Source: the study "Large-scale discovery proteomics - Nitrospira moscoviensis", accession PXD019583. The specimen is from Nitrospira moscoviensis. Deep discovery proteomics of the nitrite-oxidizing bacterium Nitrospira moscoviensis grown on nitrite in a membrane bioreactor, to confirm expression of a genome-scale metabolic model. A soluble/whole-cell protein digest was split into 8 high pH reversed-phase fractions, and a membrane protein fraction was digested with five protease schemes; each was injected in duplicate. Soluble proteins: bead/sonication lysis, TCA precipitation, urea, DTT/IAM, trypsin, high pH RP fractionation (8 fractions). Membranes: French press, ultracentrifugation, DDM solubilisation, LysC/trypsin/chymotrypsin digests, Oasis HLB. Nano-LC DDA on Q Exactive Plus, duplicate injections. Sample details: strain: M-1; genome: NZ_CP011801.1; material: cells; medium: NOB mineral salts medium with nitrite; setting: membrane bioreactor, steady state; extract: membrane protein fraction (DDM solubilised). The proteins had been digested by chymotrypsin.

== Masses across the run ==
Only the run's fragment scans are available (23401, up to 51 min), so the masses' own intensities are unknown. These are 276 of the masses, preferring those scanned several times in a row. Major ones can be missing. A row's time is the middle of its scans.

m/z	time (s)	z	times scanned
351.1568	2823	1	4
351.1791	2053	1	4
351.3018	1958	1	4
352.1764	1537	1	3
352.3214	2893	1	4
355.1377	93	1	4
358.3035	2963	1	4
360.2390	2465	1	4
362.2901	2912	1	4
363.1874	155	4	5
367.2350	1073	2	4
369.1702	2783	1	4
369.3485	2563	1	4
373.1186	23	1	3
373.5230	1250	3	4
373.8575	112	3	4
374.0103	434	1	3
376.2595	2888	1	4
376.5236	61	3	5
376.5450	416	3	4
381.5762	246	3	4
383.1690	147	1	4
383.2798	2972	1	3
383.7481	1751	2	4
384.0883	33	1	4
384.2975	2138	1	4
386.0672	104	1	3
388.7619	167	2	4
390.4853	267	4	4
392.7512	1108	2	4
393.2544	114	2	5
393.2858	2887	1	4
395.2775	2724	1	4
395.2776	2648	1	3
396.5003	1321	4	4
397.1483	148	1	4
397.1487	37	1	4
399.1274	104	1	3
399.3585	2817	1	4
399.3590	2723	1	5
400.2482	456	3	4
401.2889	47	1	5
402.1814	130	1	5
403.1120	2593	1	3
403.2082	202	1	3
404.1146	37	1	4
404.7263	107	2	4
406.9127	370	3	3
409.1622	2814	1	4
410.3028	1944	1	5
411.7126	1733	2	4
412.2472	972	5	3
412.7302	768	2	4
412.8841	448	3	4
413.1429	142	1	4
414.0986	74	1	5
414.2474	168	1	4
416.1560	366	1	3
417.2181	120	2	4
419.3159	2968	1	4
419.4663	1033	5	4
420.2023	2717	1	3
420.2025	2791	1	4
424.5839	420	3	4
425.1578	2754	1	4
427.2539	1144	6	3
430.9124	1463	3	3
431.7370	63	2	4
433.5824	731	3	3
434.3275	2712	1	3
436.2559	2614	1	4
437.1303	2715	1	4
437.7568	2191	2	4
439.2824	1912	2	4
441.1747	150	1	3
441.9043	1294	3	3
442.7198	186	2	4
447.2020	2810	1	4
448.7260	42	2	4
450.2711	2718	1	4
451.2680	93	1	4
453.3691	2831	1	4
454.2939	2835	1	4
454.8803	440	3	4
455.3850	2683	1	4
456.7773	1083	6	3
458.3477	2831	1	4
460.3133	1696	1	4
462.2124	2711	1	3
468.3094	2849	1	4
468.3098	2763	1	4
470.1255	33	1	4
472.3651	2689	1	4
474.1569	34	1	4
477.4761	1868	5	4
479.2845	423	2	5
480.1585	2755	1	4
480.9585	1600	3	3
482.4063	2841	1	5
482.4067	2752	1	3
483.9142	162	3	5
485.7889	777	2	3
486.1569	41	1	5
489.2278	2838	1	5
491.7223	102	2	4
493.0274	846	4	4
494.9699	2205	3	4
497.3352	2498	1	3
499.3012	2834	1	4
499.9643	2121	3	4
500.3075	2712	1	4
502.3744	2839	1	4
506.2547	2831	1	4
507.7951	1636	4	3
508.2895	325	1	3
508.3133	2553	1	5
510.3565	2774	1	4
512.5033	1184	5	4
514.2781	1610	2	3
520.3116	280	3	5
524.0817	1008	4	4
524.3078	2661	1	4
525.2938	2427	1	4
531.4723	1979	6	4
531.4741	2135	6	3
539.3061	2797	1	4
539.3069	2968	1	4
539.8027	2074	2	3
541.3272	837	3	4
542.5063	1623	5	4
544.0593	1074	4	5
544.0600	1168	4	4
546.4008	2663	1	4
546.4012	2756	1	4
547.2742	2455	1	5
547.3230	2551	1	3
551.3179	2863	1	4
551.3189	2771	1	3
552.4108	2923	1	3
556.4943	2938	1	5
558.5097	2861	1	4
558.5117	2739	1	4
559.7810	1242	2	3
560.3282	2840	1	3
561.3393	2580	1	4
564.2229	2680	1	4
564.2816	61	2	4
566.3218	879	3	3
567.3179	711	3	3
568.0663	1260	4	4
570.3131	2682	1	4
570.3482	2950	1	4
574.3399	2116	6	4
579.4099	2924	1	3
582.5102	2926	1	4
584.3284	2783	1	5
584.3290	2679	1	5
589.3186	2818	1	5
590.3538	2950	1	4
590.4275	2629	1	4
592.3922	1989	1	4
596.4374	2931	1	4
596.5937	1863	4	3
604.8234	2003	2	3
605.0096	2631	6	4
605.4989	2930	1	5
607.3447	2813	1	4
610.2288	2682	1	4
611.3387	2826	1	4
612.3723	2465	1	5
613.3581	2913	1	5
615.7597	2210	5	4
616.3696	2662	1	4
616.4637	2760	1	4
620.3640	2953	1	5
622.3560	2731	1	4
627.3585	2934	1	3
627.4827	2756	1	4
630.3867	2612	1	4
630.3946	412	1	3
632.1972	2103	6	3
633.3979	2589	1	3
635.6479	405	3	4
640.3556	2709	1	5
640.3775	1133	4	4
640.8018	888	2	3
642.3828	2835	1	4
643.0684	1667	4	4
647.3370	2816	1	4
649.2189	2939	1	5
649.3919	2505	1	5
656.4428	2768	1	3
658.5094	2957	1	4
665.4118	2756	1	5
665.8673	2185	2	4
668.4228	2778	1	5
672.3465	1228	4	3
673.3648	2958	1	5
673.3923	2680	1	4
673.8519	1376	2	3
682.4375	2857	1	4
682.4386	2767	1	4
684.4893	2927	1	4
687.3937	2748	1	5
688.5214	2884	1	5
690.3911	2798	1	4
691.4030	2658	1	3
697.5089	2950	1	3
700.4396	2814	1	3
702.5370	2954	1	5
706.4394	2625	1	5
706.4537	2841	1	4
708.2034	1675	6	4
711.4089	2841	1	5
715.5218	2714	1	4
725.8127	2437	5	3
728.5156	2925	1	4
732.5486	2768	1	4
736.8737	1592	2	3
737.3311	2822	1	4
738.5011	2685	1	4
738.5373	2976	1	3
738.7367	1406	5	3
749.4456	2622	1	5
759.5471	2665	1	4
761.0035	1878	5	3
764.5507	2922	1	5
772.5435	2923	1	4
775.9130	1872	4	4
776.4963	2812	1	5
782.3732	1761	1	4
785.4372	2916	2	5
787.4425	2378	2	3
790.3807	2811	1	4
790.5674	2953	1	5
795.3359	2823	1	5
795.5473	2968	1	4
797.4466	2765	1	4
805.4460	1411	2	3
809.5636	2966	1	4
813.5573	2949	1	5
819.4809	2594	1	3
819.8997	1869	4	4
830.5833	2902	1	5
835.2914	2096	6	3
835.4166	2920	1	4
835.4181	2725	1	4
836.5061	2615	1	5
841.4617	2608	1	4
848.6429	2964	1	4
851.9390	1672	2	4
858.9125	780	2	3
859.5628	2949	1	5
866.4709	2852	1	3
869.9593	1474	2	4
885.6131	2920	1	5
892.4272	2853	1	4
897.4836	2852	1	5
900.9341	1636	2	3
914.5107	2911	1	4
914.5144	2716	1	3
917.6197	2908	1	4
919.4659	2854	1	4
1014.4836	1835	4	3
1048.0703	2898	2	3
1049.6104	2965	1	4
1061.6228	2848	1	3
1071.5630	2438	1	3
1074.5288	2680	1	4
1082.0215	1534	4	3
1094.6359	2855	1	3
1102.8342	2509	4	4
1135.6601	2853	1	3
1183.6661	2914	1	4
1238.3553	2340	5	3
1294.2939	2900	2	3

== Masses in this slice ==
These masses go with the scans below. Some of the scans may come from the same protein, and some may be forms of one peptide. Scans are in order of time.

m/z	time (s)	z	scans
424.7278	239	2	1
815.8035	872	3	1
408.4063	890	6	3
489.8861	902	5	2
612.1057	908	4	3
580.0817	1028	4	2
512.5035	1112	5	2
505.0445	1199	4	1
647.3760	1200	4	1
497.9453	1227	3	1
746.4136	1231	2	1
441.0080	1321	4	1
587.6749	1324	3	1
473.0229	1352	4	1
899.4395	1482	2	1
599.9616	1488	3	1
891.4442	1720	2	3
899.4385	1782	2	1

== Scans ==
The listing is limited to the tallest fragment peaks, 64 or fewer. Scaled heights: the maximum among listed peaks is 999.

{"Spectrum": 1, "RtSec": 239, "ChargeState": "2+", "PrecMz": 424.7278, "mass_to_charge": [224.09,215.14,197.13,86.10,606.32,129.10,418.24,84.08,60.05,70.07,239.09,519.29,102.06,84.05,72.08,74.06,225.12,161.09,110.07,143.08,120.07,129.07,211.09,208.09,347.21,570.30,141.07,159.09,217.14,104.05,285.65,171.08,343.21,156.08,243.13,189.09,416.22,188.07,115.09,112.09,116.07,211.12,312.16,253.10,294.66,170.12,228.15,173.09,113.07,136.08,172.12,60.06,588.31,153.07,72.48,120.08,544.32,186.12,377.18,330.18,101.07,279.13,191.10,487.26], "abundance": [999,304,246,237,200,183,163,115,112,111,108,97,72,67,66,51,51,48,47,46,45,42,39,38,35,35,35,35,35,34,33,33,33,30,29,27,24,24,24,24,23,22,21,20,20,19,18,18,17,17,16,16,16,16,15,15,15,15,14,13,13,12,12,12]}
Matched peaks:
120.07: y1 +T
191.10: y2 +A
347.21: y3 +R
418.24: y4 +A
519.29: y5 +T
606.32: y6 +S
243.13: b2 +EL
173.09: y2-H2O
330.18: y3-NH3
588.31: y6-H2O
294.66: y6-H2O²⁺
225.12: b2-H2O
312.16: b3-H2O
102.06: a1
215.14: a2
416.22: internal-STAR
60.05: imm(S)
74.06: imm(T)
84.05: imm(E-H2O)
86.10: imm(L/I)
112.09: imm(R-NH3)
Top hit: ELSTARAT [99%]
From: OmpA-like domain-containing protein (NITMOv2_2507, A0A0K2GD97)

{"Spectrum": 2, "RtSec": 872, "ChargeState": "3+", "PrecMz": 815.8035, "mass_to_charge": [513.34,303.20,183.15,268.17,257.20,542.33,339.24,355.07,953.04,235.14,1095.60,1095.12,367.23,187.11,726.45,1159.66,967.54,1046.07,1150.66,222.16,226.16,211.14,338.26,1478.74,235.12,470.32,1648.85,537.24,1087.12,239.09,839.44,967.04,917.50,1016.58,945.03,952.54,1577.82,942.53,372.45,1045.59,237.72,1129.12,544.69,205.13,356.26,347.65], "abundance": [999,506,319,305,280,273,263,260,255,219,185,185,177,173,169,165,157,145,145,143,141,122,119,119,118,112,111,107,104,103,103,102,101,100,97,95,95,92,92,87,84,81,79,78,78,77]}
Matched peaks:
303.20: y3 +GVK
513.34: y5 +PI
726.45: y7 +NV
942.53: y9 +TD
952.54: y17²⁺
1045.59: y19²⁺ +AD
1095.12: y20²⁺ +V
257.20: b2 +KK
356.26: b3 +V
542.33: b5 +AD
917.50: b16²⁺
967.04: b17²⁺ +V
338.26: b3-H2O
339.24: b3-NH3
183.15: internal-PI-CO
211.14: internal-PI
268.17: internal-PIG
367.23: internal-VPIG
967.54: b17²⁺ isotope
Top hit: KKVADKQIRIEGHTDNVPIGVK [90%]
From: OmpA-like domain-containing protein (NITMOv2_2507, A0A0K2GD97)

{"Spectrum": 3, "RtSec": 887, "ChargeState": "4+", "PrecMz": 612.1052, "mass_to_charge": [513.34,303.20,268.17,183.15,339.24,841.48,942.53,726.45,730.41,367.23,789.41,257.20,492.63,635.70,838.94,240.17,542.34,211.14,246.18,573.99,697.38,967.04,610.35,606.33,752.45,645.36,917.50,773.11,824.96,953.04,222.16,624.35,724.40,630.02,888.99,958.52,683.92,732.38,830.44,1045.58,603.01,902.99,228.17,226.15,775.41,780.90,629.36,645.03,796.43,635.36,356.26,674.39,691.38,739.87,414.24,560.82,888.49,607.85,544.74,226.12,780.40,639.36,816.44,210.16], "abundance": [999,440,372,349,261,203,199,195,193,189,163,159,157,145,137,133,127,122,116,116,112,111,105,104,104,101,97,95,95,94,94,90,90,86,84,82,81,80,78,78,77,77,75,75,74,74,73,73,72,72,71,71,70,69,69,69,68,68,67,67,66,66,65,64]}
The same neutral mass as scan 2, in a different charge state and at about the same time. Shared peaks include scan 2's b5, b16²⁺, b17²⁺, y3, y5, y7, y9 and y19²⁺.
Matched peaks:
246.18: y2 +VK
303.20: y3 +G
513.34: y5 +PI
726.45: y7 +NV
841.48: y8 +D
942.53: y9 +T
888.49: y16²⁺
635.36: y17³⁺ +K
1045.58: y19²⁺ +AD
697.38: y19³⁺
730.41: y20³⁺ +V
773.11: y21³⁺ +K
257.20: b2 +KK
356.26: b3 +V
542.34: b5 +AD
683.92: b12²⁺
752.45: b13²⁺ +H
573.99: b15³⁺ +TD
917.50: b16²⁺ +N
967.04: b17²⁺ +V
645.03: b17³⁺
228.17: y2-H2O
240.17: b2-NH3
339.24: b3-NH3
958.52: b17-NH3²⁺
607.85: precursor-NH3⁴⁺
183.15: internal-PI-CO
211.14: internal-PI
268.17: internal-PIG
367.23: internal-VPIG
414.24: internal-KVAD
635.70: y17³⁺ isotope
645.36: b17³⁺ isotope
888.99: y16²⁺ isotope
Top hit: KKVADKQIRIEGHTDNVPIGVK [99%]
From: OmpA-like domain-containing protein (NITMOv2_2507, A0A0K2GD97)

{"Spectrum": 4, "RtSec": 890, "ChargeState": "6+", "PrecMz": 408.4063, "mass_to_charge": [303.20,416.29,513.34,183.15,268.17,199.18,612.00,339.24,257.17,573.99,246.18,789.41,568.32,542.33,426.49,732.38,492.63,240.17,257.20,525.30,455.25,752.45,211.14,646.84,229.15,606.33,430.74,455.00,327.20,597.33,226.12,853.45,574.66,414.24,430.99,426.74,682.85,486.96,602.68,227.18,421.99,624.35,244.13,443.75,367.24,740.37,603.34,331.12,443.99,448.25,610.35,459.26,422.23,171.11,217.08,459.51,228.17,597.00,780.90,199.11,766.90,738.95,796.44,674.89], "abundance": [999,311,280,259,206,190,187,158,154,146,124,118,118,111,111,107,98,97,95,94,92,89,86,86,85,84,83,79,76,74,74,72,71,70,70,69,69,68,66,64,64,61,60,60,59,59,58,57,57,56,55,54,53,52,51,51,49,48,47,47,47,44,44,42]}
The same neutral mass as scan 3, at another charge and at about the same time. Recurring here: that scan's b2, b5, b13²⁺, b15³⁺, y2, y3 and y5.
Matched peaks:
246.18: y2 +VK
303.20: y3 +G
416.29: y4 +I
513.34: y5 +P
257.17: y5²⁺
257.20: b2 +KK
542.33: b5 +VAD
752.45: b13²⁺
573.99: b15³⁺ +TD
612.00: b16³⁺ +N
228.17: y2-H2O
229.15: y2-NH3
240.17: b2-NH3
339.24: b3-NH3
525.30: b5-NH3
327.20: b6-NH3²⁺
171.11: internal-VA
183.15: internal-PI-CO
211.14: internal-PI
217.08: internal-TD
244.13: internal-DK
268.17: internal-PIG
331.12: internal-TDN
367.24: internal-VPIG
414.24: internal-KVAD
Top hit: KKVADKQIRIEGHTDNVPIGVK [90%]
From: OmpA-like domain-containing protein (NITMOv2_2507, A0A0K2GD97)

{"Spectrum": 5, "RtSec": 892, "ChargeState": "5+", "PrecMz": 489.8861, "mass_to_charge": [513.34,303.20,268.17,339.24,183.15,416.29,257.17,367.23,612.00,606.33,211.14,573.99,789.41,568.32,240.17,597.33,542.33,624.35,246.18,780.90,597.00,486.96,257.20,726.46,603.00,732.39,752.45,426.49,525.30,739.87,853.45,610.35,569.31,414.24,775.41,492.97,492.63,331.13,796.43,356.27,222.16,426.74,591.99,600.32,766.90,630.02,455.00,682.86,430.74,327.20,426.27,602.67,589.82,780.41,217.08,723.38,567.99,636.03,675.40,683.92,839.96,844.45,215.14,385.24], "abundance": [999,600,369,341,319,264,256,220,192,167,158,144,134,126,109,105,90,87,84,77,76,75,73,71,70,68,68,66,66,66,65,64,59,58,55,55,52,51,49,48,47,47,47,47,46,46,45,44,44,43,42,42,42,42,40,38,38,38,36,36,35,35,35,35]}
The same neutral mass as scan 4, in a different charge state and at about the same time. Recurring here: that scan's b13²⁺, b15³⁺, b16³⁺, y2, y3, y4, y5 and y5²⁺.
Matched peaks:
246.18: y2 +VK
303.20: y3 +G
416.29: y4 +I
513.34: y5 +P
257.17: y5²⁺
726.46: y7 +NV
257.20: b2 +KK
356.27: b3 +V
542.33: b5 +AD
683.92: b12²⁺
752.45: b13²⁺ +H
573.99: b15³⁺ +TD
612.00: b16³⁺ +N
240.17: b2-NH3
339.24: b3-NH3
525.30: b5-NH3
327.20: b6-NH3²⁺
675.40: b12-NH3²⁺
183.15: internal-PI-CO
211.14: internal-PI
217.08: internal-TD
268.17: internal-PIG
331.13: internal-TDN
367.23: internal-VPIG
414.24: internal-KVAD
Top hit: KKVADKQIRIEGHTDNVPIGVK [99%]
From: OmpA-like domain-containing protein (NITMOv2_2507, A0A0K2GD97)

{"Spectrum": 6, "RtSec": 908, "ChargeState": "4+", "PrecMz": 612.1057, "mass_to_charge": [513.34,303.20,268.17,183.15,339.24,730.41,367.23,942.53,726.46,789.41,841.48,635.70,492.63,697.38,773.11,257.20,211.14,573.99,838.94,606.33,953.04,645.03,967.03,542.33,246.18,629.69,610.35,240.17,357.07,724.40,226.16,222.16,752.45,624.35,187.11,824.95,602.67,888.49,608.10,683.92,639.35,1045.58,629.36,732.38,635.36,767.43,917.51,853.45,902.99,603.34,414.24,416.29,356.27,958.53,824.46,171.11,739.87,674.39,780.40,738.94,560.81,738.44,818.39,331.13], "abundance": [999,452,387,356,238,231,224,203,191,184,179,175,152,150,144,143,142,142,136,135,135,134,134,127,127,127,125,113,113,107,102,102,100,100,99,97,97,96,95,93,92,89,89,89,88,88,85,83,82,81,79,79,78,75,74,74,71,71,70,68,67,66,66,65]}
Same neutral mass as scan 5, at another charge and at about the same time. Recurring here: scan 5's b12²⁺, b13²⁺, b15³⁺, y2, y3, y4, y5 and y7.
Matched peaks:
246.18: y2 +VK
303.20: y3 +G
416.29: y4 +I
513.34: y5 +P
726.46: y7 +NV
841.48: y8 +D
942.53: y9 +T
824.46: y15²⁺
888.49: y16²⁺ +Q
635.36: y17³⁺ +K
1045.58: y19²⁺ +AD
697.38: y19³⁺
730.41: y20³⁺ +V
773.11: y21³⁺ +K
257.20: b2 +KK
356.27: b3 +V
542.33: b5 +AD
683.92: b12²⁺
752.45: b13²⁺ +H
573.99: b15³⁺ +TD
917.51: b16²⁺ +N
967.03: b17²⁺ +V
645.03: b17³⁺
240.17: b2-NH3
339.24: b3-NH3
958.53: b17-NH3²⁺
171.11: internal-VA
183.15: internal-PI-CO
211.14: internal-PI
268.17: internal-PIG
331.13: internal-TDN
367.23: internal-VPIG
414.24: internal-KVAD
635.70: y17³⁺ isotope
Top hit: KKVADKQIRIEGHTDNVPIGVK [99%]
From: OmpA-like domain-containing protein (NITMOv2_2507, A0A0K2GD97)

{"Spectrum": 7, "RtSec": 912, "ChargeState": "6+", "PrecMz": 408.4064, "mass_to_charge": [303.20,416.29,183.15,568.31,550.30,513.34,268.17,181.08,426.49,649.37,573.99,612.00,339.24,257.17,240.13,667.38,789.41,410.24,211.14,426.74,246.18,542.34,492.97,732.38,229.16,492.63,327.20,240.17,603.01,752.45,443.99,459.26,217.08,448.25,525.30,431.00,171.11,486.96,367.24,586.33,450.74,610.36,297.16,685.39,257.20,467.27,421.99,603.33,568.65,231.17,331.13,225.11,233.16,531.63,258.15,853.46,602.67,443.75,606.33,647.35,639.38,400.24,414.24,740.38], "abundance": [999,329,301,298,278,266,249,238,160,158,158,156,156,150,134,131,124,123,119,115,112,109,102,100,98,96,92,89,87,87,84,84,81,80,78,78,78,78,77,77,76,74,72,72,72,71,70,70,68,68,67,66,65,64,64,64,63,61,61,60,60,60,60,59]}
The same precursor as scan 4 and at about the same time. Recurring here: scan 4's b13²⁺, b15³⁺, b16³⁺, y2, y3, y4, y5 and y5²⁺.
Matched peaks:
246.18: y2 +VK
303.20: y3 +G
416.29: y4 +I
513.34: y5 +P
257.17: y5²⁺
257.20: b2 +KK
542.34: b5 +VAD
752.45: b13²⁺
573.99: b15³⁺ +TD
612.00: b16³⁺ +N
229.16: y2-NH3
240.17: b2-NH3
339.24: b3-NH3
525.30: b5-NH3
327.20: b6-NH3²⁺
268.17: internal-PIG
331.13: internal-TDN
367.24: internal-VPIG
414.24: internal-KVAD
Top hit: KKVADKQIRIEGHTDNVPIGVK [90%]
From: OmpA-like domain-containing protein (NITMOv2_2507, A0A0K2GD97)

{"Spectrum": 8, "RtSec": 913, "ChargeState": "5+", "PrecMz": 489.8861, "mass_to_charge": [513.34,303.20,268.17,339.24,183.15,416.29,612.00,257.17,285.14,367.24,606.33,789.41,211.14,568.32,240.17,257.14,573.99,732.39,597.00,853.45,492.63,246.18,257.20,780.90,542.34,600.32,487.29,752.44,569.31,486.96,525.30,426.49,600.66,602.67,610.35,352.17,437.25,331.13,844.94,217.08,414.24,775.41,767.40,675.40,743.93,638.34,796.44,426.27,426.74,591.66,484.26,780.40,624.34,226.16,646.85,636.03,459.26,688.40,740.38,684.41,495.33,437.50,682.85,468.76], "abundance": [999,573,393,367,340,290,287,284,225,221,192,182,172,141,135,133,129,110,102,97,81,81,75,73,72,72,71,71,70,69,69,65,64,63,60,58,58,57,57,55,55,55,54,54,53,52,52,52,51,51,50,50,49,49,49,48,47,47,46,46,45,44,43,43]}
Same precursor as scan 5 and at about the same time. Shared peaks include scan 5's b13²⁺, b15³⁺, b16³⁺, y2, y3, y4, y5 and y5²⁺.
Matched peaks:
246.18: y2 +VK
303.20: y3 +G
416.29: y4 +I
513.34: y5 +P
257.17: y5²⁺
257.20: b2 +KK
752.44: b13²⁺
573.99: b15³⁺ +TD
612.00: b16³⁺ +N
240.17: b2-NH3
339.24: b3-NH3
525.30: b5-NH3
675.40: b12-NH3²⁺
743.93: b13-NH3²⁺
183.15: internal-PI-CO
211.14: internal-PI
217.08: internal-TD
268.17: internal-PIG
331.13: internal-TDN
367.24: internal-VPIG
414.24: internal-KVAD
Top hit: KKVADKQIRIEGHTDNVPIGVK [90%]
From: OmpA-like domain-containing protein (NITMOv2_2507, A0A0K2GD97)

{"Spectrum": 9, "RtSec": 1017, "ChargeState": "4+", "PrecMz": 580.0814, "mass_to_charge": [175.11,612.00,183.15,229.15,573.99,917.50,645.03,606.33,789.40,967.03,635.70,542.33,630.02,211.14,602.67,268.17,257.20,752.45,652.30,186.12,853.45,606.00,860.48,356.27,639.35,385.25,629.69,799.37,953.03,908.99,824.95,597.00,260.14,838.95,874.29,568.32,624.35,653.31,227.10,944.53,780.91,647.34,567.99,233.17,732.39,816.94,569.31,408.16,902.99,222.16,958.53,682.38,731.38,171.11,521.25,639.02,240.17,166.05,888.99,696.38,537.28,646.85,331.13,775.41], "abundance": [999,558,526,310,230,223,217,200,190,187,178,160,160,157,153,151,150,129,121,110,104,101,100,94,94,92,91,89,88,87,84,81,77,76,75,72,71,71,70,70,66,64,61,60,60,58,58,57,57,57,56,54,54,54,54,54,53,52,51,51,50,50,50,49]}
Compared with scan 2, this peptide measures about 128.09 Da lighter. The peaks in common include scan 2's b2, b3, b5, b16²⁺ and b17²⁺. Moved by the same mass: that scan's y3 to 175.11 (y2 here), y5 to 385.25 (y4 here).
Matched peaks:
175.11: y2 +GV
385.25: y4 +PI
257.20: b2 +KK
356.27: b3 +V
542.33: b5 +AD
752.45: b13²⁺
860.48: b15²⁺ +TD
573.99: b15³⁺
917.50: b16²⁺ +N
612.00: b16³⁺
967.03: b17²⁺ +V
645.03: b17³⁺
240.17: b2-NH3
908.99: b16-NH3²⁺
958.53: b17-NH3²⁺
171.11: internal-VA
183.15: internal-PI-CO
211.14: internal-PI
268.17: internal-PIG
331.13: internal-TDN
Top hit: KKVADKQIRIEGHTDNVPIGV [90%]
From: OmpA-like domain-containing protein (NITMOv2_2507, A0A0K2GD97)

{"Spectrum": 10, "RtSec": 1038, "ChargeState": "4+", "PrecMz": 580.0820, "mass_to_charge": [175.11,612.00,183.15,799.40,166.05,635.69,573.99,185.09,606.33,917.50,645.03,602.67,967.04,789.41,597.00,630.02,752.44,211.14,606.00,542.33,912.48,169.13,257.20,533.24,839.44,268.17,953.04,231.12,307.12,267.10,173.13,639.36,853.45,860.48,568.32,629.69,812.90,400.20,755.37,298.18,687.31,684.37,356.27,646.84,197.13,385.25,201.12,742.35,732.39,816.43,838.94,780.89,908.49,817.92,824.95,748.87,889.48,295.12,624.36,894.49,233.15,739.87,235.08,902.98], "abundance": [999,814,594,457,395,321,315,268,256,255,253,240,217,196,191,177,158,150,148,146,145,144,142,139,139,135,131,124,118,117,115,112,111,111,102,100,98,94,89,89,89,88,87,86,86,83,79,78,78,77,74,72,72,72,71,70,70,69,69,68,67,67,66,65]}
The same precursor as scan 9 and at about the same time. Recurring here: that scan's b15²⁺, b15³⁺, b16²⁺, b16³⁺, b17²⁺, b17³⁺, y2 and y4.
Matched peaks:
175.11: y2 +GV
385.25: y4 +PI
257.20: b2 +KK
356.27: b3 +V
542.33: b5 +AD
752.44: b13²⁺
860.48: b15²⁺ +TD
573.99: b15³⁺
917.50: b16²⁺ +N
612.00: b16³⁺
967.04: b17²⁺ +V
645.03: b17³⁺
908.49: b16-H2O²⁺
268.17: internal-PIG
Top hit: KKVADKQIRIEGHTDNVPIGV [90%]
From: OmpA-like domain-containing protein (NITMOv2_2507, A0A0K2GD97)

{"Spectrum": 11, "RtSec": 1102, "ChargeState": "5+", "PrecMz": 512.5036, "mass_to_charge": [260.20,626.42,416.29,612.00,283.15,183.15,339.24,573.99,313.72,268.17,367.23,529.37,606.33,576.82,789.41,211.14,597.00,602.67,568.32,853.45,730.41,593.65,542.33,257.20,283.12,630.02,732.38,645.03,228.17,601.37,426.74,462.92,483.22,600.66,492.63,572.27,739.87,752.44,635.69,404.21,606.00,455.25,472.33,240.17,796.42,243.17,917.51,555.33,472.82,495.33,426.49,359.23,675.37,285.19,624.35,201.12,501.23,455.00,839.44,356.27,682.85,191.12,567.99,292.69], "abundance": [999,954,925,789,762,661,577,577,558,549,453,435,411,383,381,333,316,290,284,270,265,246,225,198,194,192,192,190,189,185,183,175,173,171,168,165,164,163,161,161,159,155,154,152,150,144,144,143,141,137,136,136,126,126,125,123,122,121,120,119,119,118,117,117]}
Compared with scan 7, the neutral mass is about 113.09 Da heavier. Recurring here: that scan's b2, b5, b13²⁺, b15³⁺ and b16³⁺. Moved by the same mass, divided by the ion's charge: scan 7's y3 to 416.29 (y4 here), y4 to 529.37 (y5 here), y5 to 626.42 (y6 here), y5²⁺ to 313.72 (y6²⁺ here).
Matched peaks:
260.20: y2 +KL
416.29: y4 +GV
529.37: y5 +I
626.42: y6 +P
313.72: y6²⁺
257.20: b2 +KK
356.27: b3 +V
542.33: b5 +AD
752.44: b13²⁺
573.99: b15³⁺ +TD
917.51: b16²⁺ +N
612.00: b16³⁺
645.03: b17³⁺ +V
243.17: y2-NH3
240.17: b2-NH3
339.24: b3-NH3
268.17: internal-PIG
285.19: internal-GVK
367.23: internal-VPIG
495.33: internal-PIGVK
Top hit: KKVADKQIRIEGHTDNVPIGVKL [90%]
From: OmpA-like domain-containing protein (NITMOv2_2507, A0A0K2GD97)

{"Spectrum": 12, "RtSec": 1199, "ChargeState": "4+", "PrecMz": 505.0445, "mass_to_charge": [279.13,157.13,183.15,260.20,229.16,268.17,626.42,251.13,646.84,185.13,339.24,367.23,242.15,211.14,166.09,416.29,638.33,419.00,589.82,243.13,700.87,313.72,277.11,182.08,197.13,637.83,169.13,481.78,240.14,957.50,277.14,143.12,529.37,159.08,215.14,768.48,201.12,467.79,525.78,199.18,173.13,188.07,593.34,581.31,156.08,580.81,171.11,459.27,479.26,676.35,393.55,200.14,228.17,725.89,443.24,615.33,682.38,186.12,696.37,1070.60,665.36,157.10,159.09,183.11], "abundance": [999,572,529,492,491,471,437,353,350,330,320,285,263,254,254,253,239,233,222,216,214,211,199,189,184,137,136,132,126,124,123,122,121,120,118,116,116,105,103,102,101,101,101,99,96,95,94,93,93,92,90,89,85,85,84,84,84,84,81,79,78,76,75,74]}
Compared with scan 11, this peptide measures about 541.33 Da lighter. Shared peaks include scan 11's y2, y4, y5, y6 and y6²⁺. Shifted by that mass, divided by the ion's charge: that scan's b13²⁺ to 481.78 (b8²⁺ here), b15³⁺ to 393.55 (b10³⁺ here), b16²⁺ to 646.84 (b11²⁺ here).
Matched peaks:
260.20: y2 +KL
416.29: y4 +GV
529.37: y5 +I
626.42: y6 +P
313.72: y6²⁺
768.48: b6
481.78: b8²⁺ +GH
589.82: b10²⁺ +TD
393.55: b10³⁺
646.84: b11²⁺ +N
696.37: b12²⁺ +V
240.14: b2-NH3
580.81: b10-H2O²⁺
637.83: b11-H2O²⁺
638.33: b11-NH3²⁺
268.17: internal-PIG
367.23: internal-VPIG
581.31: b10-H2O²⁺ isotope
Top hit: KQIRIEGHTDNVPIGVKL [90%]
From: OmpA-like domain-containing protein (NITMOv2_2507, A0A0K2GD97)

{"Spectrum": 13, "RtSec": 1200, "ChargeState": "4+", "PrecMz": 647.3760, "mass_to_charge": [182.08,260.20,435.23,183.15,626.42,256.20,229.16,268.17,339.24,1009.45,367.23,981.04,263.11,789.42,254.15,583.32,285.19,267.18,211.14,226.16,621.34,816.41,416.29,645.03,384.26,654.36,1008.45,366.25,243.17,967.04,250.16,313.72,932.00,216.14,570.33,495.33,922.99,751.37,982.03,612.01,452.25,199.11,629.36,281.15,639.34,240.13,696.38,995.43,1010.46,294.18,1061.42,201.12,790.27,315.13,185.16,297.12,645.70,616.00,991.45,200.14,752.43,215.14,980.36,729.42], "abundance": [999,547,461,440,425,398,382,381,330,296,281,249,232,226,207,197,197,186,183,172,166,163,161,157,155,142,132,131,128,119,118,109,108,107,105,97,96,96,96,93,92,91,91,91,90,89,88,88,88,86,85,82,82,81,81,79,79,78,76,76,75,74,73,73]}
Matched peaks:
260.20: y2 +KL
416.29: y4 +GV
626.42: y6 +PI
313.72: y6²⁺
285.19: b2 +(fo)-KK
384.26: b3 +V
570.33: b5 +AD
583.32: b15³⁺
621.34: b16³⁺ +N
981.04: b17²⁺ +V
654.36: b17³⁺
243.17: y2-NH3
267.18: b2-H2O
268.17: b2-NH3
366.25: b3-H2O
367.23: b3-NH3
922.99: b16-NH3²⁺
495.33: internal-PIGVK
Top hit: (fo)-KKVADKQIRIEGHTDNVPIGVKL [35%]
From: OmpA-like domain-containing protein (NITMOv2_2507, A0A0K2GD97), if the peptide is right

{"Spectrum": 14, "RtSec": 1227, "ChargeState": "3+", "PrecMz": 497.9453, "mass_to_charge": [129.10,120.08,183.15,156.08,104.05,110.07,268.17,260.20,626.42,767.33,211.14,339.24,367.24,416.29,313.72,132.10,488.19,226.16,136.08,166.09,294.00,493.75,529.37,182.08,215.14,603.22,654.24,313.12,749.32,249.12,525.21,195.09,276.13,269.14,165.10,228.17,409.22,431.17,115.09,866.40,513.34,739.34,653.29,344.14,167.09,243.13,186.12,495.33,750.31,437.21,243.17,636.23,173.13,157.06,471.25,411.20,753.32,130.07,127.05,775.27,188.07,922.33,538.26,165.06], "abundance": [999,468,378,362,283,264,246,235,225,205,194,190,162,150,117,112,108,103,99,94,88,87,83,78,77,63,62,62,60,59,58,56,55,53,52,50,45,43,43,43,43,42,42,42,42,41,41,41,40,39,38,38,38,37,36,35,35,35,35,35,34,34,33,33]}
Against scan 12, this peptide measures about 525.33 Da lighter. The peaks in common include scan 12's y2, y4, y5, y6 and y6²⁺. Moved by the same mass: that scan's b6 to 243.13 (b2 here).
Matched peaks:
132.10: y1 +L
260.20: y2 +K
416.29: y4 +GV
529.37: y5 +I
626.42: y6 +P
313.72: y6²⁺
243.13: b2 +IE
437.21: b4 +GH
538.26: b5 +T
653.29: b6 +D
767.33: b7 +N
866.40: b8 +V
243.17: y2-NH3
749.32: b7-H2O
750.31: b7-NH3
215.14: a2
409.22: a4
739.34: a7
268.17: internal-PIG
367.24: internal-VPIG
495.33: internal-PIGVK
110.07: imm(H)
Top hit: IEGHTDNVPIGVKL [99%]
From: OmpA-like domain-containing protein (NITMOv2_2507, A0A0K2GD97)

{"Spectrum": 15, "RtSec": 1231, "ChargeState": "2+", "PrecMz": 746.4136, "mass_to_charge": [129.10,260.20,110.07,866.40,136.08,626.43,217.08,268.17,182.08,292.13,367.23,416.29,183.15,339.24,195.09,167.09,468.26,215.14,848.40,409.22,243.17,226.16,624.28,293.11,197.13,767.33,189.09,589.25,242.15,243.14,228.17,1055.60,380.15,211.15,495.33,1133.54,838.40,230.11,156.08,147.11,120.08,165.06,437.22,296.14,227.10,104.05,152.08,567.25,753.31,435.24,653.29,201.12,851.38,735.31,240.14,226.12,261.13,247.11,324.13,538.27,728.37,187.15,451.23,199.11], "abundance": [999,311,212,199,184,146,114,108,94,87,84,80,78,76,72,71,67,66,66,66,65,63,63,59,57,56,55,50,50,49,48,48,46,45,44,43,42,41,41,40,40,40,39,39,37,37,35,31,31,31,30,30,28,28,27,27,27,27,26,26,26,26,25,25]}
Same neutral mass as scan 14, at another charge and at about the same time. Recurring here: scan 14's b4, b5, b6, b7, b8, y2, y4 and y6.
Matched peaks:
260.20: y2 +KL
416.29: y4 +GV
626.43: y6 +PI
1055.60: y10
243.14: b2 +IE
437.22: b4 +GH
538.27: b5 +T
653.29: b6 +D
767.33: b7 +N
866.40: b8 +V
1133.54: b11 +PIG
243.17: y2-NH3
848.40: b8-H2O
215.14: a2
409.22: a4
838.40: a8
268.17: internal-PIG
296.14: internal-GHT
324.13: internal-EGH
367.23: internal-VPIG
495.33: internal-PIGVK
110.07: imm(H)
Top hit: IEGHTDNVPIGVKL [99%]
From: OmpA-like domain-containing protein (NITMOv2_2507, A0A0K2GD97)

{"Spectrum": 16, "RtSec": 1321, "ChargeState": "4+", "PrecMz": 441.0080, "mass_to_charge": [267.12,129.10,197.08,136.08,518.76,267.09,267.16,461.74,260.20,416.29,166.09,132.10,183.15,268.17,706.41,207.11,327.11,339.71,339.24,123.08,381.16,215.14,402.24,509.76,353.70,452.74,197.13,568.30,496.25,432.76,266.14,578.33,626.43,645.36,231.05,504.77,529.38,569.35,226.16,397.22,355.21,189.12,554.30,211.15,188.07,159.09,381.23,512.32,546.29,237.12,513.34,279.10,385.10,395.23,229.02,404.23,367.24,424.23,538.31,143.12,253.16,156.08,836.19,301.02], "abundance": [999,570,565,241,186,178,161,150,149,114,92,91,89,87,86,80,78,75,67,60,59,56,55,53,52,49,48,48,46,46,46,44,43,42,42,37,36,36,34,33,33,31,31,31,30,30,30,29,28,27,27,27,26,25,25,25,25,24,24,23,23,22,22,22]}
Compared with scan 12, this peptide measures about 256.15 Da lighter. Shared peaks include that scan's y2, y4, y5 and y6. Moved by the same mass, divided by the ion's charge: scan 12's b6 to 512.32 (b4 here), b8²⁺ to 353.70 (b6²⁺ here), b10²⁺ to 461.74 (b8²⁺ here), b11²⁺ to 518.76 (b9²⁺ here), b12²⁺ to 568.30 (b10²⁺ here).
Matched peaks:
132.10: y1 +L
260.20: y2 +K
416.29: y4 +GV
529.38: y5 +I
626.43: y6 +P
512.32: b4
569.35: b5 +G
706.41: b6 +H
353.70: b6²⁺
404.23: b7²⁺ +T
461.74: b8²⁺ +D
518.76: b9²⁺ +N
568.30: b10²⁺ +V
253.16: b2-NH3
395.23: b7-H2O²⁺
452.74: b8-H2O²⁺
509.76: b9-H2O²⁺
268.17: internal-PIG
367.24: internal-VPIG
Top hit: IRIEGHTDNVPIGVKL [99%]
From: OmpA-like domain-containing protein (NITMOv2_2507, A0A0K2GD97)

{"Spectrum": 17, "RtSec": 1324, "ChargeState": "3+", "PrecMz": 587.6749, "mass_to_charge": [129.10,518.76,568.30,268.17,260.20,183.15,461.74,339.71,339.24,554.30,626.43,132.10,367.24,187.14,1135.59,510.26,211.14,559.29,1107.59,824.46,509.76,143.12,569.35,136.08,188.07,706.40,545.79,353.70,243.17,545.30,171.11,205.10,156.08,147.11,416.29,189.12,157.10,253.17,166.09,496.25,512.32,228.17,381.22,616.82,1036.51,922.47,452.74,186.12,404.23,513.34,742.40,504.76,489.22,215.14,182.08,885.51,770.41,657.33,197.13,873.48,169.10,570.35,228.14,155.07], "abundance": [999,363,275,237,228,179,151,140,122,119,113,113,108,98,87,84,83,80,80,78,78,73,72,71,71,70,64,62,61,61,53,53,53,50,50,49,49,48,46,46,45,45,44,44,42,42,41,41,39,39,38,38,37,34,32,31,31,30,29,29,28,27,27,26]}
The same neutral mass as scan 16, in a different charge state and at about the same time. Recurring here: that scan's b7²⁺, b8²⁺, b9²⁺, b10²⁺, y1, y2, y4 and y6.
Matched peaks:
132.10: y1 +L
260.20: y2 +K
416.29: y4 +GV
626.43: y6 +PI
824.46: y15²⁺
512.32: b4
706.40: b6 +GH
353.70: b6²⁺
404.23: b7²⁺ +T
922.47: b8 +D
461.74: b8²⁺
1036.51: b9 +N
518.76: b9²⁺
1135.59: b10 +V
568.30: b10²⁺
616.82: b11²⁺ +P
243.17: y2-NH3
253.17: b2-NH3
452.74: b8-H2O²⁺
509.76: b9-H2O²⁺
510.26: b9-NH3²⁺
559.29: b10-H2O²⁺
742.40: b14-H2O²⁺
1107.59: a10
268.17: internal-PIG
367.24: internal-VPIG
Top hit: IRIEGHTDNVPIGVKL [99%]
From: OmpA-like domain-containing protein (NITMOv2_2507, A0A0K2GD97)

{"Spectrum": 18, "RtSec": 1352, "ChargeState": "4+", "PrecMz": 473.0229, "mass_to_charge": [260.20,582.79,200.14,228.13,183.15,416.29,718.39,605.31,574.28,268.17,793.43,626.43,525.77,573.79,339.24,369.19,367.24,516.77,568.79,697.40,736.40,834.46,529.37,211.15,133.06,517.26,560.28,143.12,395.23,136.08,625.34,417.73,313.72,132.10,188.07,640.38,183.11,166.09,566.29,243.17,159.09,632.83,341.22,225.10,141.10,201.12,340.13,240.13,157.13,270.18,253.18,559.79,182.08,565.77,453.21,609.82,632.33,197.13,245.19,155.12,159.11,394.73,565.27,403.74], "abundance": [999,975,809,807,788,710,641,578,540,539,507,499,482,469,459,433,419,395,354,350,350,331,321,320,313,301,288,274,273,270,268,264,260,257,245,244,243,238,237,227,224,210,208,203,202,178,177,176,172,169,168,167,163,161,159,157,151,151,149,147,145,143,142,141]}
Against scan 16, the neutral mass is about 128.06 Da heavier. The peaks in common include scan 16's y1, y2, y4, y5 and y6. Moved by the same mass, divided by the ion's charge: scan 16's b4 to 640.38 (b5 here), b5 to 697.40 (b6 here), b6 to 834.46 (b7 here), b6²⁺ to 417.73 (b7²⁺ here), b8²⁺ to 525.77 (b9²⁺ here).
Matched peaks:
132.10: y1 +L
260.20: y2 +K
416.29: y4 +GV
529.37: y5 +I
626.43: y6 +P
313.72: y6²⁺
625.34: y12²⁺
640.38: b5
697.40: b6 +G
834.46: b7 +H
417.73: b7²⁺
525.77: b9²⁺ +TD
582.79: b10²⁺ +N
632.33: b11²⁺ +V
243.17: y2-NH3
516.77: b9-H2O²⁺
517.26: b9-NH3²⁺
573.79: b10-H2O²⁺
574.28: b10-NH3²⁺
268.17: internal-PIG
270.18: internal-IGV
367.24: internal-VPIG
632.83: b11²⁺ isotope
Top hit: QIRIEGHTDNVPIGVKL [99%]
From: OmpA-like domain-containing protein (NITMOv2_2507, A0A0K2GD97)

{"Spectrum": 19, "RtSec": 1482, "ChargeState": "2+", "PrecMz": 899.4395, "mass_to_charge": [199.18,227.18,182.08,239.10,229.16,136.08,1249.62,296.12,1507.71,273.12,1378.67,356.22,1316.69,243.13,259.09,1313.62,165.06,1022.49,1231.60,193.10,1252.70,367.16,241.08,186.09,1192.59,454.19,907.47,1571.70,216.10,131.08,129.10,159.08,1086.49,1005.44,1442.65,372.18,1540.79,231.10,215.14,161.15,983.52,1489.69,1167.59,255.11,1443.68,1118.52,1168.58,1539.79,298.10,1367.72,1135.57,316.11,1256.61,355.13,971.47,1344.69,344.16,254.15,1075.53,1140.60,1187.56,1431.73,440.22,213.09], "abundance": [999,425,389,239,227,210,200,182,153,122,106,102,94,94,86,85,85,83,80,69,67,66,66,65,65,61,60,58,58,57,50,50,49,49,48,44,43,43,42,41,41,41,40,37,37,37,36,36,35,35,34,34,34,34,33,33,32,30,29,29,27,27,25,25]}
Matched peaks:
182.08: y1 +Y
239.10: y2 +G
296.12: y3 +G
367.16: y4 +A
454.19: y5 +S
971.47: y9
1086.49: y10 +D
1313.62: y13 +GGI
1442.65: y14 +E
1571.70: y15 +E
227.18: b2 +LI
356.22: b3 +E
983.52: b9
1231.60: b11 +TM(ox)
1344.69: b12 +I
1431.73: b13 +S
907.47: y9-CH4SO
1022.49: y10-CH4SO
1192.59: y12-CH4SO
1249.62: y13-CH4SO
1378.67: y14-CH4SO
1507.71: y15-CH4SO
1367.72: b13-CH4SO
199.18: a2
1316.69: a12
131.08: internal-SA-CO
159.08: internal-SA
186.09: internal-AGG
215.14: internal-IE-CO
216.10: internal-SAG
231.10: internal-EE-CO
241.08: internal-EE-H2O
243.13: internal-IE
259.09: internal-EE
273.12: internal-SAGG
298.10: internal-EEG-H2O
316.11: internal-EEG
372.18: internal-IEE
136.08: imm(Y)
Top hit: LIEEGGIDRTM(ox)ISAGGY [99%]
From: OmpA-like domain-containing protein (NITMOv2_2507, A0A0K2GD97)

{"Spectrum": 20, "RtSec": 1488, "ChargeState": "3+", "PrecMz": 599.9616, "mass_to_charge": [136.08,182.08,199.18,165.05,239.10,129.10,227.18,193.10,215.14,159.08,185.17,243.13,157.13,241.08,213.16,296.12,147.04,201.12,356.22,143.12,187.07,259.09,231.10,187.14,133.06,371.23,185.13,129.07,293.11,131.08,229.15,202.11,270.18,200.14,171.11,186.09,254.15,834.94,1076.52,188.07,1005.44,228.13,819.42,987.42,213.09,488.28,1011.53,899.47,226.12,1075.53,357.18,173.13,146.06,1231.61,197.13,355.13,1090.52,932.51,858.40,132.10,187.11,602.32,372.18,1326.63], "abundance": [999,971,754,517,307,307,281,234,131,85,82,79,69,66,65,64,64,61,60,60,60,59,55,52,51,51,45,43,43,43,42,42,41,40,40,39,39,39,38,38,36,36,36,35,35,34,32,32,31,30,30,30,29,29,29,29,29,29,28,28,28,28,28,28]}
Same neutral mass as scan 19, at another charge and at about the same time. Recurring here: that scan's b2, b3, b11, y1, y2 and y3.
Matched peaks:
182.08: y1 +Y
239.10: y2 +G
296.12: y3 +G
227.18: b2 +LI
356.22: b3 +E
1231.61: b11
199.18: a2
129.07: internal-AG
131.08: internal-SA-CO
143.12: internal-GI-CO
159.08: internal-SA
171.11: internal-GI
173.13: internal-IS-CO
186.09: internal-AGG
187.07: internal-EG
201.12: internal-IS
215.14: internal-IE-CO
228.13: internal-GGI
231.10: internal-EE-CO
241.08: internal-EE-H2O
243.13: internal-IE
259.09: internal-EE
357.18: internal-EGGI
372.18: internal-IEE
136.08: imm(Y)
Top hit: LIEEGGIDRTM(ox)ISAGGY [90%]
From: OmpA-like domain-containing protein (NITMOv2_2507, A0A0K2GD97)

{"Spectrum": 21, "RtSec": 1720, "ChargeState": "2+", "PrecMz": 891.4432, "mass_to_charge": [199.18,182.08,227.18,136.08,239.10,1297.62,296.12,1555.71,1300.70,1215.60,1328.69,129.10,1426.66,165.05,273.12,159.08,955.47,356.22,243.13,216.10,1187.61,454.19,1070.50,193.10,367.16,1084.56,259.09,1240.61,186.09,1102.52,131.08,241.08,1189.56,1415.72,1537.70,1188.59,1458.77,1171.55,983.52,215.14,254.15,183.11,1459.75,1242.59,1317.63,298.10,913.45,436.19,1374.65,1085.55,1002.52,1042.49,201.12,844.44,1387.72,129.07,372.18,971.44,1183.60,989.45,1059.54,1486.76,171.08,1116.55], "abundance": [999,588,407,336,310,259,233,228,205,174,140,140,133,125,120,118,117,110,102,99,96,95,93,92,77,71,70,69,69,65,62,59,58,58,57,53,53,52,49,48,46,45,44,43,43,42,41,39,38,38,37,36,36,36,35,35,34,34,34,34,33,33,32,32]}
Compared with scan 20, this peptide measures about 15.99 Da lighter. Recurring here: that scan's b2, b3, y1, y2 and y3. Shifted by that mass: that scan's b11 to 1215.60.
Matched peaks:
182.08: y1 +Y
239.10: y2 +G
296.12: y3 +G
367.16: y4 +A
454.19: y5 +S
955.47: y9
1070.50: y10 +D
1240.61: y12 +GI
1297.62: y13 +G
1426.66: y14 +E
1555.71: y15 +E
227.18: b2 +LI
356.22: b3 +E
983.52: b9
1084.56: b10 +T
1215.60: b11 +M
1328.69: b12 +I
1415.72: b13 +S
1486.76: b14 +A
436.19: y5-H2O
1537.70: y15-H2O
199.18: a2
1187.61: a11
1300.70: a12
1387.72: a13
1458.77: a14
129.07: internal-AG
131.08: internal-SA-CO
159.08: internal-SA
183.11: internal-IS-H2O
186.09: internal-AGG
201.12: internal-IS
215.14: internal-IE-CO
216.10: internal-SAG
241.08: internal-EE-H2O
243.13: internal-IE
259.09: internal-EE
273.12: internal-SAGG
372.18: internal-IEE
136.08: imm(Y)
Top hit: LIEEGGIDRTMISAGGY [99%]
From: OmpA-like domain-containing protein (NITMOv2_2507, A0A0K2GD97)

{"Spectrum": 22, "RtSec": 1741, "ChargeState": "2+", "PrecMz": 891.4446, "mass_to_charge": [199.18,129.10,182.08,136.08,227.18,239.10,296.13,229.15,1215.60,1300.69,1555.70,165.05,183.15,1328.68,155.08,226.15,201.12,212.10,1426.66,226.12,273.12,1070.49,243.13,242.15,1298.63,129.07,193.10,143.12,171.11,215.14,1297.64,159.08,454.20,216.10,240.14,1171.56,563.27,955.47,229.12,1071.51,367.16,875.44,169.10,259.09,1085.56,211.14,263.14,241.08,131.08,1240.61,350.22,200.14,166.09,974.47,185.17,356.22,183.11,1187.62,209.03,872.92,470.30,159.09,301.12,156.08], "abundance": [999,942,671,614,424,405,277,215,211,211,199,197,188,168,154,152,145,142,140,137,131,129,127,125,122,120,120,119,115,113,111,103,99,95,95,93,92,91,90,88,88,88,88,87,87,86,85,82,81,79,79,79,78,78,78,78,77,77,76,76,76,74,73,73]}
The same precursor as scan 21 and at about the same time. Shared peaks include scan 21's y4, y5, y9, y10, y12, y13, y14 and y15.
Matched peaks:
182.08: y1 +Y
239.10: y2 +G
296.13: y3 +G
367.16: y4 +A
454.20: y5 +S
955.47: y9
1070.49: y10 +D
1240.61: y12 +GI
1297.64: y13 +G
1426.66: y14 +E
1555.70: y15 +E
227.18: b2 +LI
356.22: b3 +E
1215.60: b11
1328.68: b12 +I
199.18: a2
1300.69: a12
129.07: internal-AG
131.08: internal-SA-CO
143.12: internal-GI-CO
159.08: internal-SA
171.11: internal-GI
183.11: internal-IS-H2O
201.12: internal-IS
215.14: internal-IE-CO
216.10: internal-SAG
229.12: internal-ID
241.08: internal-EE-H2O
243.13: internal-IE
259.09: internal-EE
273.12: internal-SAGG
136.08: imm(Y)
Top hit: LIEEGGIDRTMISAGGY [99%]
From: OmpA-like domain-containing protein (NITMOv2_2507, A0A0K2GD97)

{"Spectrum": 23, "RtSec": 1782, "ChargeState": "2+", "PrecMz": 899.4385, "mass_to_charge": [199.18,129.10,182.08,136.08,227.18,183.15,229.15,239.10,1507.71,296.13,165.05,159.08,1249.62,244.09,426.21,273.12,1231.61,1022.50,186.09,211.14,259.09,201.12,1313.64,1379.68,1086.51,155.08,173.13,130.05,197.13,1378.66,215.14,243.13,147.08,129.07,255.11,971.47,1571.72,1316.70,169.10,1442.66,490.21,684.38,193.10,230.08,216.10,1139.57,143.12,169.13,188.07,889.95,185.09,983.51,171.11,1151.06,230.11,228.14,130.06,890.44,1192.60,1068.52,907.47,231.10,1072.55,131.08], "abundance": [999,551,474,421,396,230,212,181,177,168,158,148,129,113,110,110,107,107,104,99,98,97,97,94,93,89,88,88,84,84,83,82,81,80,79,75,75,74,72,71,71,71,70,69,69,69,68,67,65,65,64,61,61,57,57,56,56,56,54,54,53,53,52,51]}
Same neutral mass as scan 20, at another charge, but 5 min later. The peaks in common include scan 20's b2, b11, y1, y2 and y3.
Matched peaks:
182.08: y1 +Y
239.10: y2 +G
296.13: y3 +G
971.47: y9
1086.51: y10 +D
1313.64: y13 +GGI
1442.66: y14 +E
1571.72: y15 +E
227.18: b2 +LI
983.51: b9
1231.61: b11 +TM(ox)
907.47: y9-CH4SO
1022.50: y10-CH4SO
1192.60: y12-CH4SO
1249.62: y13-CH4SO
1378.66: y14-CH4SO
1507.71: y15-CH4SO
199.18: a2
890.44: precursor-H2O²⁺
129.07: internal-AG
131.08: internal-SA-CO
143.12: internal-GI-CO
159.08: internal-SA
171.11: internal-GI
173.13: internal-IS-CO
186.09: internal-AGG
201.12: internal-IS
215.14: internal-IE-CO
216.10: internal-SAG
228.14: internal-GGI
231.10: internal-EE-CO
243.13: internal-IE
244.09: internal-EGG
259.09: internal-EE
273.12: internal-SAGG
136.08: imm(Y)
1379.68: y14-CH4SO isotope
Top hit: LIEEGGIDRTM(ox)ISAGGY [99%]
From: OmpA-like domain-containing protein (NITMOv2_2507, A0A0K2GD97)

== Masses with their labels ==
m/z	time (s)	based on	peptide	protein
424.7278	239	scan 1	ELSTARAT	OmpA-like domain-containing protein (A0A0K2GD97)
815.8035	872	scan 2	KKVADKQIRIEGHTDNVPIGVK	OmpA-like domain-containing protein (A0A0K2GD97)
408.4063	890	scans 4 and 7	KKVADKQIRIEGHTDNVPIGVK	OmpA-like domain-containing protein (A0A0K2GD97)
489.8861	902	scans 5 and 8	KKVADKQIRIEGHTDNVPIGVK	OmpA-like domain-containing protein (A0A0K2GD97)
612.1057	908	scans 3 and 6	KKVADKQIRIEGHTDNVPIGVK	OmpA-like domain-containing protein (A0A0K2GD97)
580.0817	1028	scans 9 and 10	KKVADKQIRIEGHTDNVPIGV	OmpA-like domain-containing protein (A0A0K2GD97)
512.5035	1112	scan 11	KKVADKQIRIEGHTDNVPIGVKL	OmpA-like domain-containing protein (A0A0K2GD97)
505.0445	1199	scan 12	KQIRIEGHTDNVPIGVKL	OmpA-like domain-containing protein (A0A0K2GD97)
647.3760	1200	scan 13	(fo)-KKVADKQIRIEGHTDNVPIGVKL (only a guess)	OmpA-like domain-containing protein (A0A0K2GD97), if the peptide is right
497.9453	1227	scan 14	IEGHTDNVPIGVKL	OmpA-like domain-containing protein (A0A0K2GD97)
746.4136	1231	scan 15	IEGHTDNVPIGVKL	OmpA-like domain-containing protein (A0A0K2GD97)
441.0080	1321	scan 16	IRIEGHTDNVPIGVKL	OmpA-like domain-containing protein (A0A0K2GD97)
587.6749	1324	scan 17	IRIEGHTDNVPIGVKL	OmpA-like domain-containing protein (A0A0K2GD97)
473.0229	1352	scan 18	QIRIEGHTDNVPIGVKL	OmpA-like domain-containing protein (A0A0K2GD97)
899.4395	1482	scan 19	LIEEGGIDRTM(ox)ISAGGY	OmpA-like domain-containing protein (A0A0K2GD97)
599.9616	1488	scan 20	LIEEGGIDRTM(ox)ISAGGY	OmpA-like domain-containing protein (A0A0K2GD97)
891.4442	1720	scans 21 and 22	LIEEGGIDRTMISAGGY	OmpA-like domain-containing protein (A0A0K2GD97)
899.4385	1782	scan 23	LIEEGGIDRTM(ox)ISAGGY	OmpA-like domain-containing protein (A0A0K2GD97)

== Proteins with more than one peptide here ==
- Scans 1, 2, 3, 4, 5, 6, 7, 8, 9, 10, 11, 12, 14, 15, 16, 17, 18, 19, 20, 21, 22 and 23: 9 peptides of OmpA-like domain-containing protein (NITMOv2_2507, A0A0K2GD97). These scans cover residues 415-437, 446-453 and 459-475 of its 513 residues. Scan 13 may belong here too.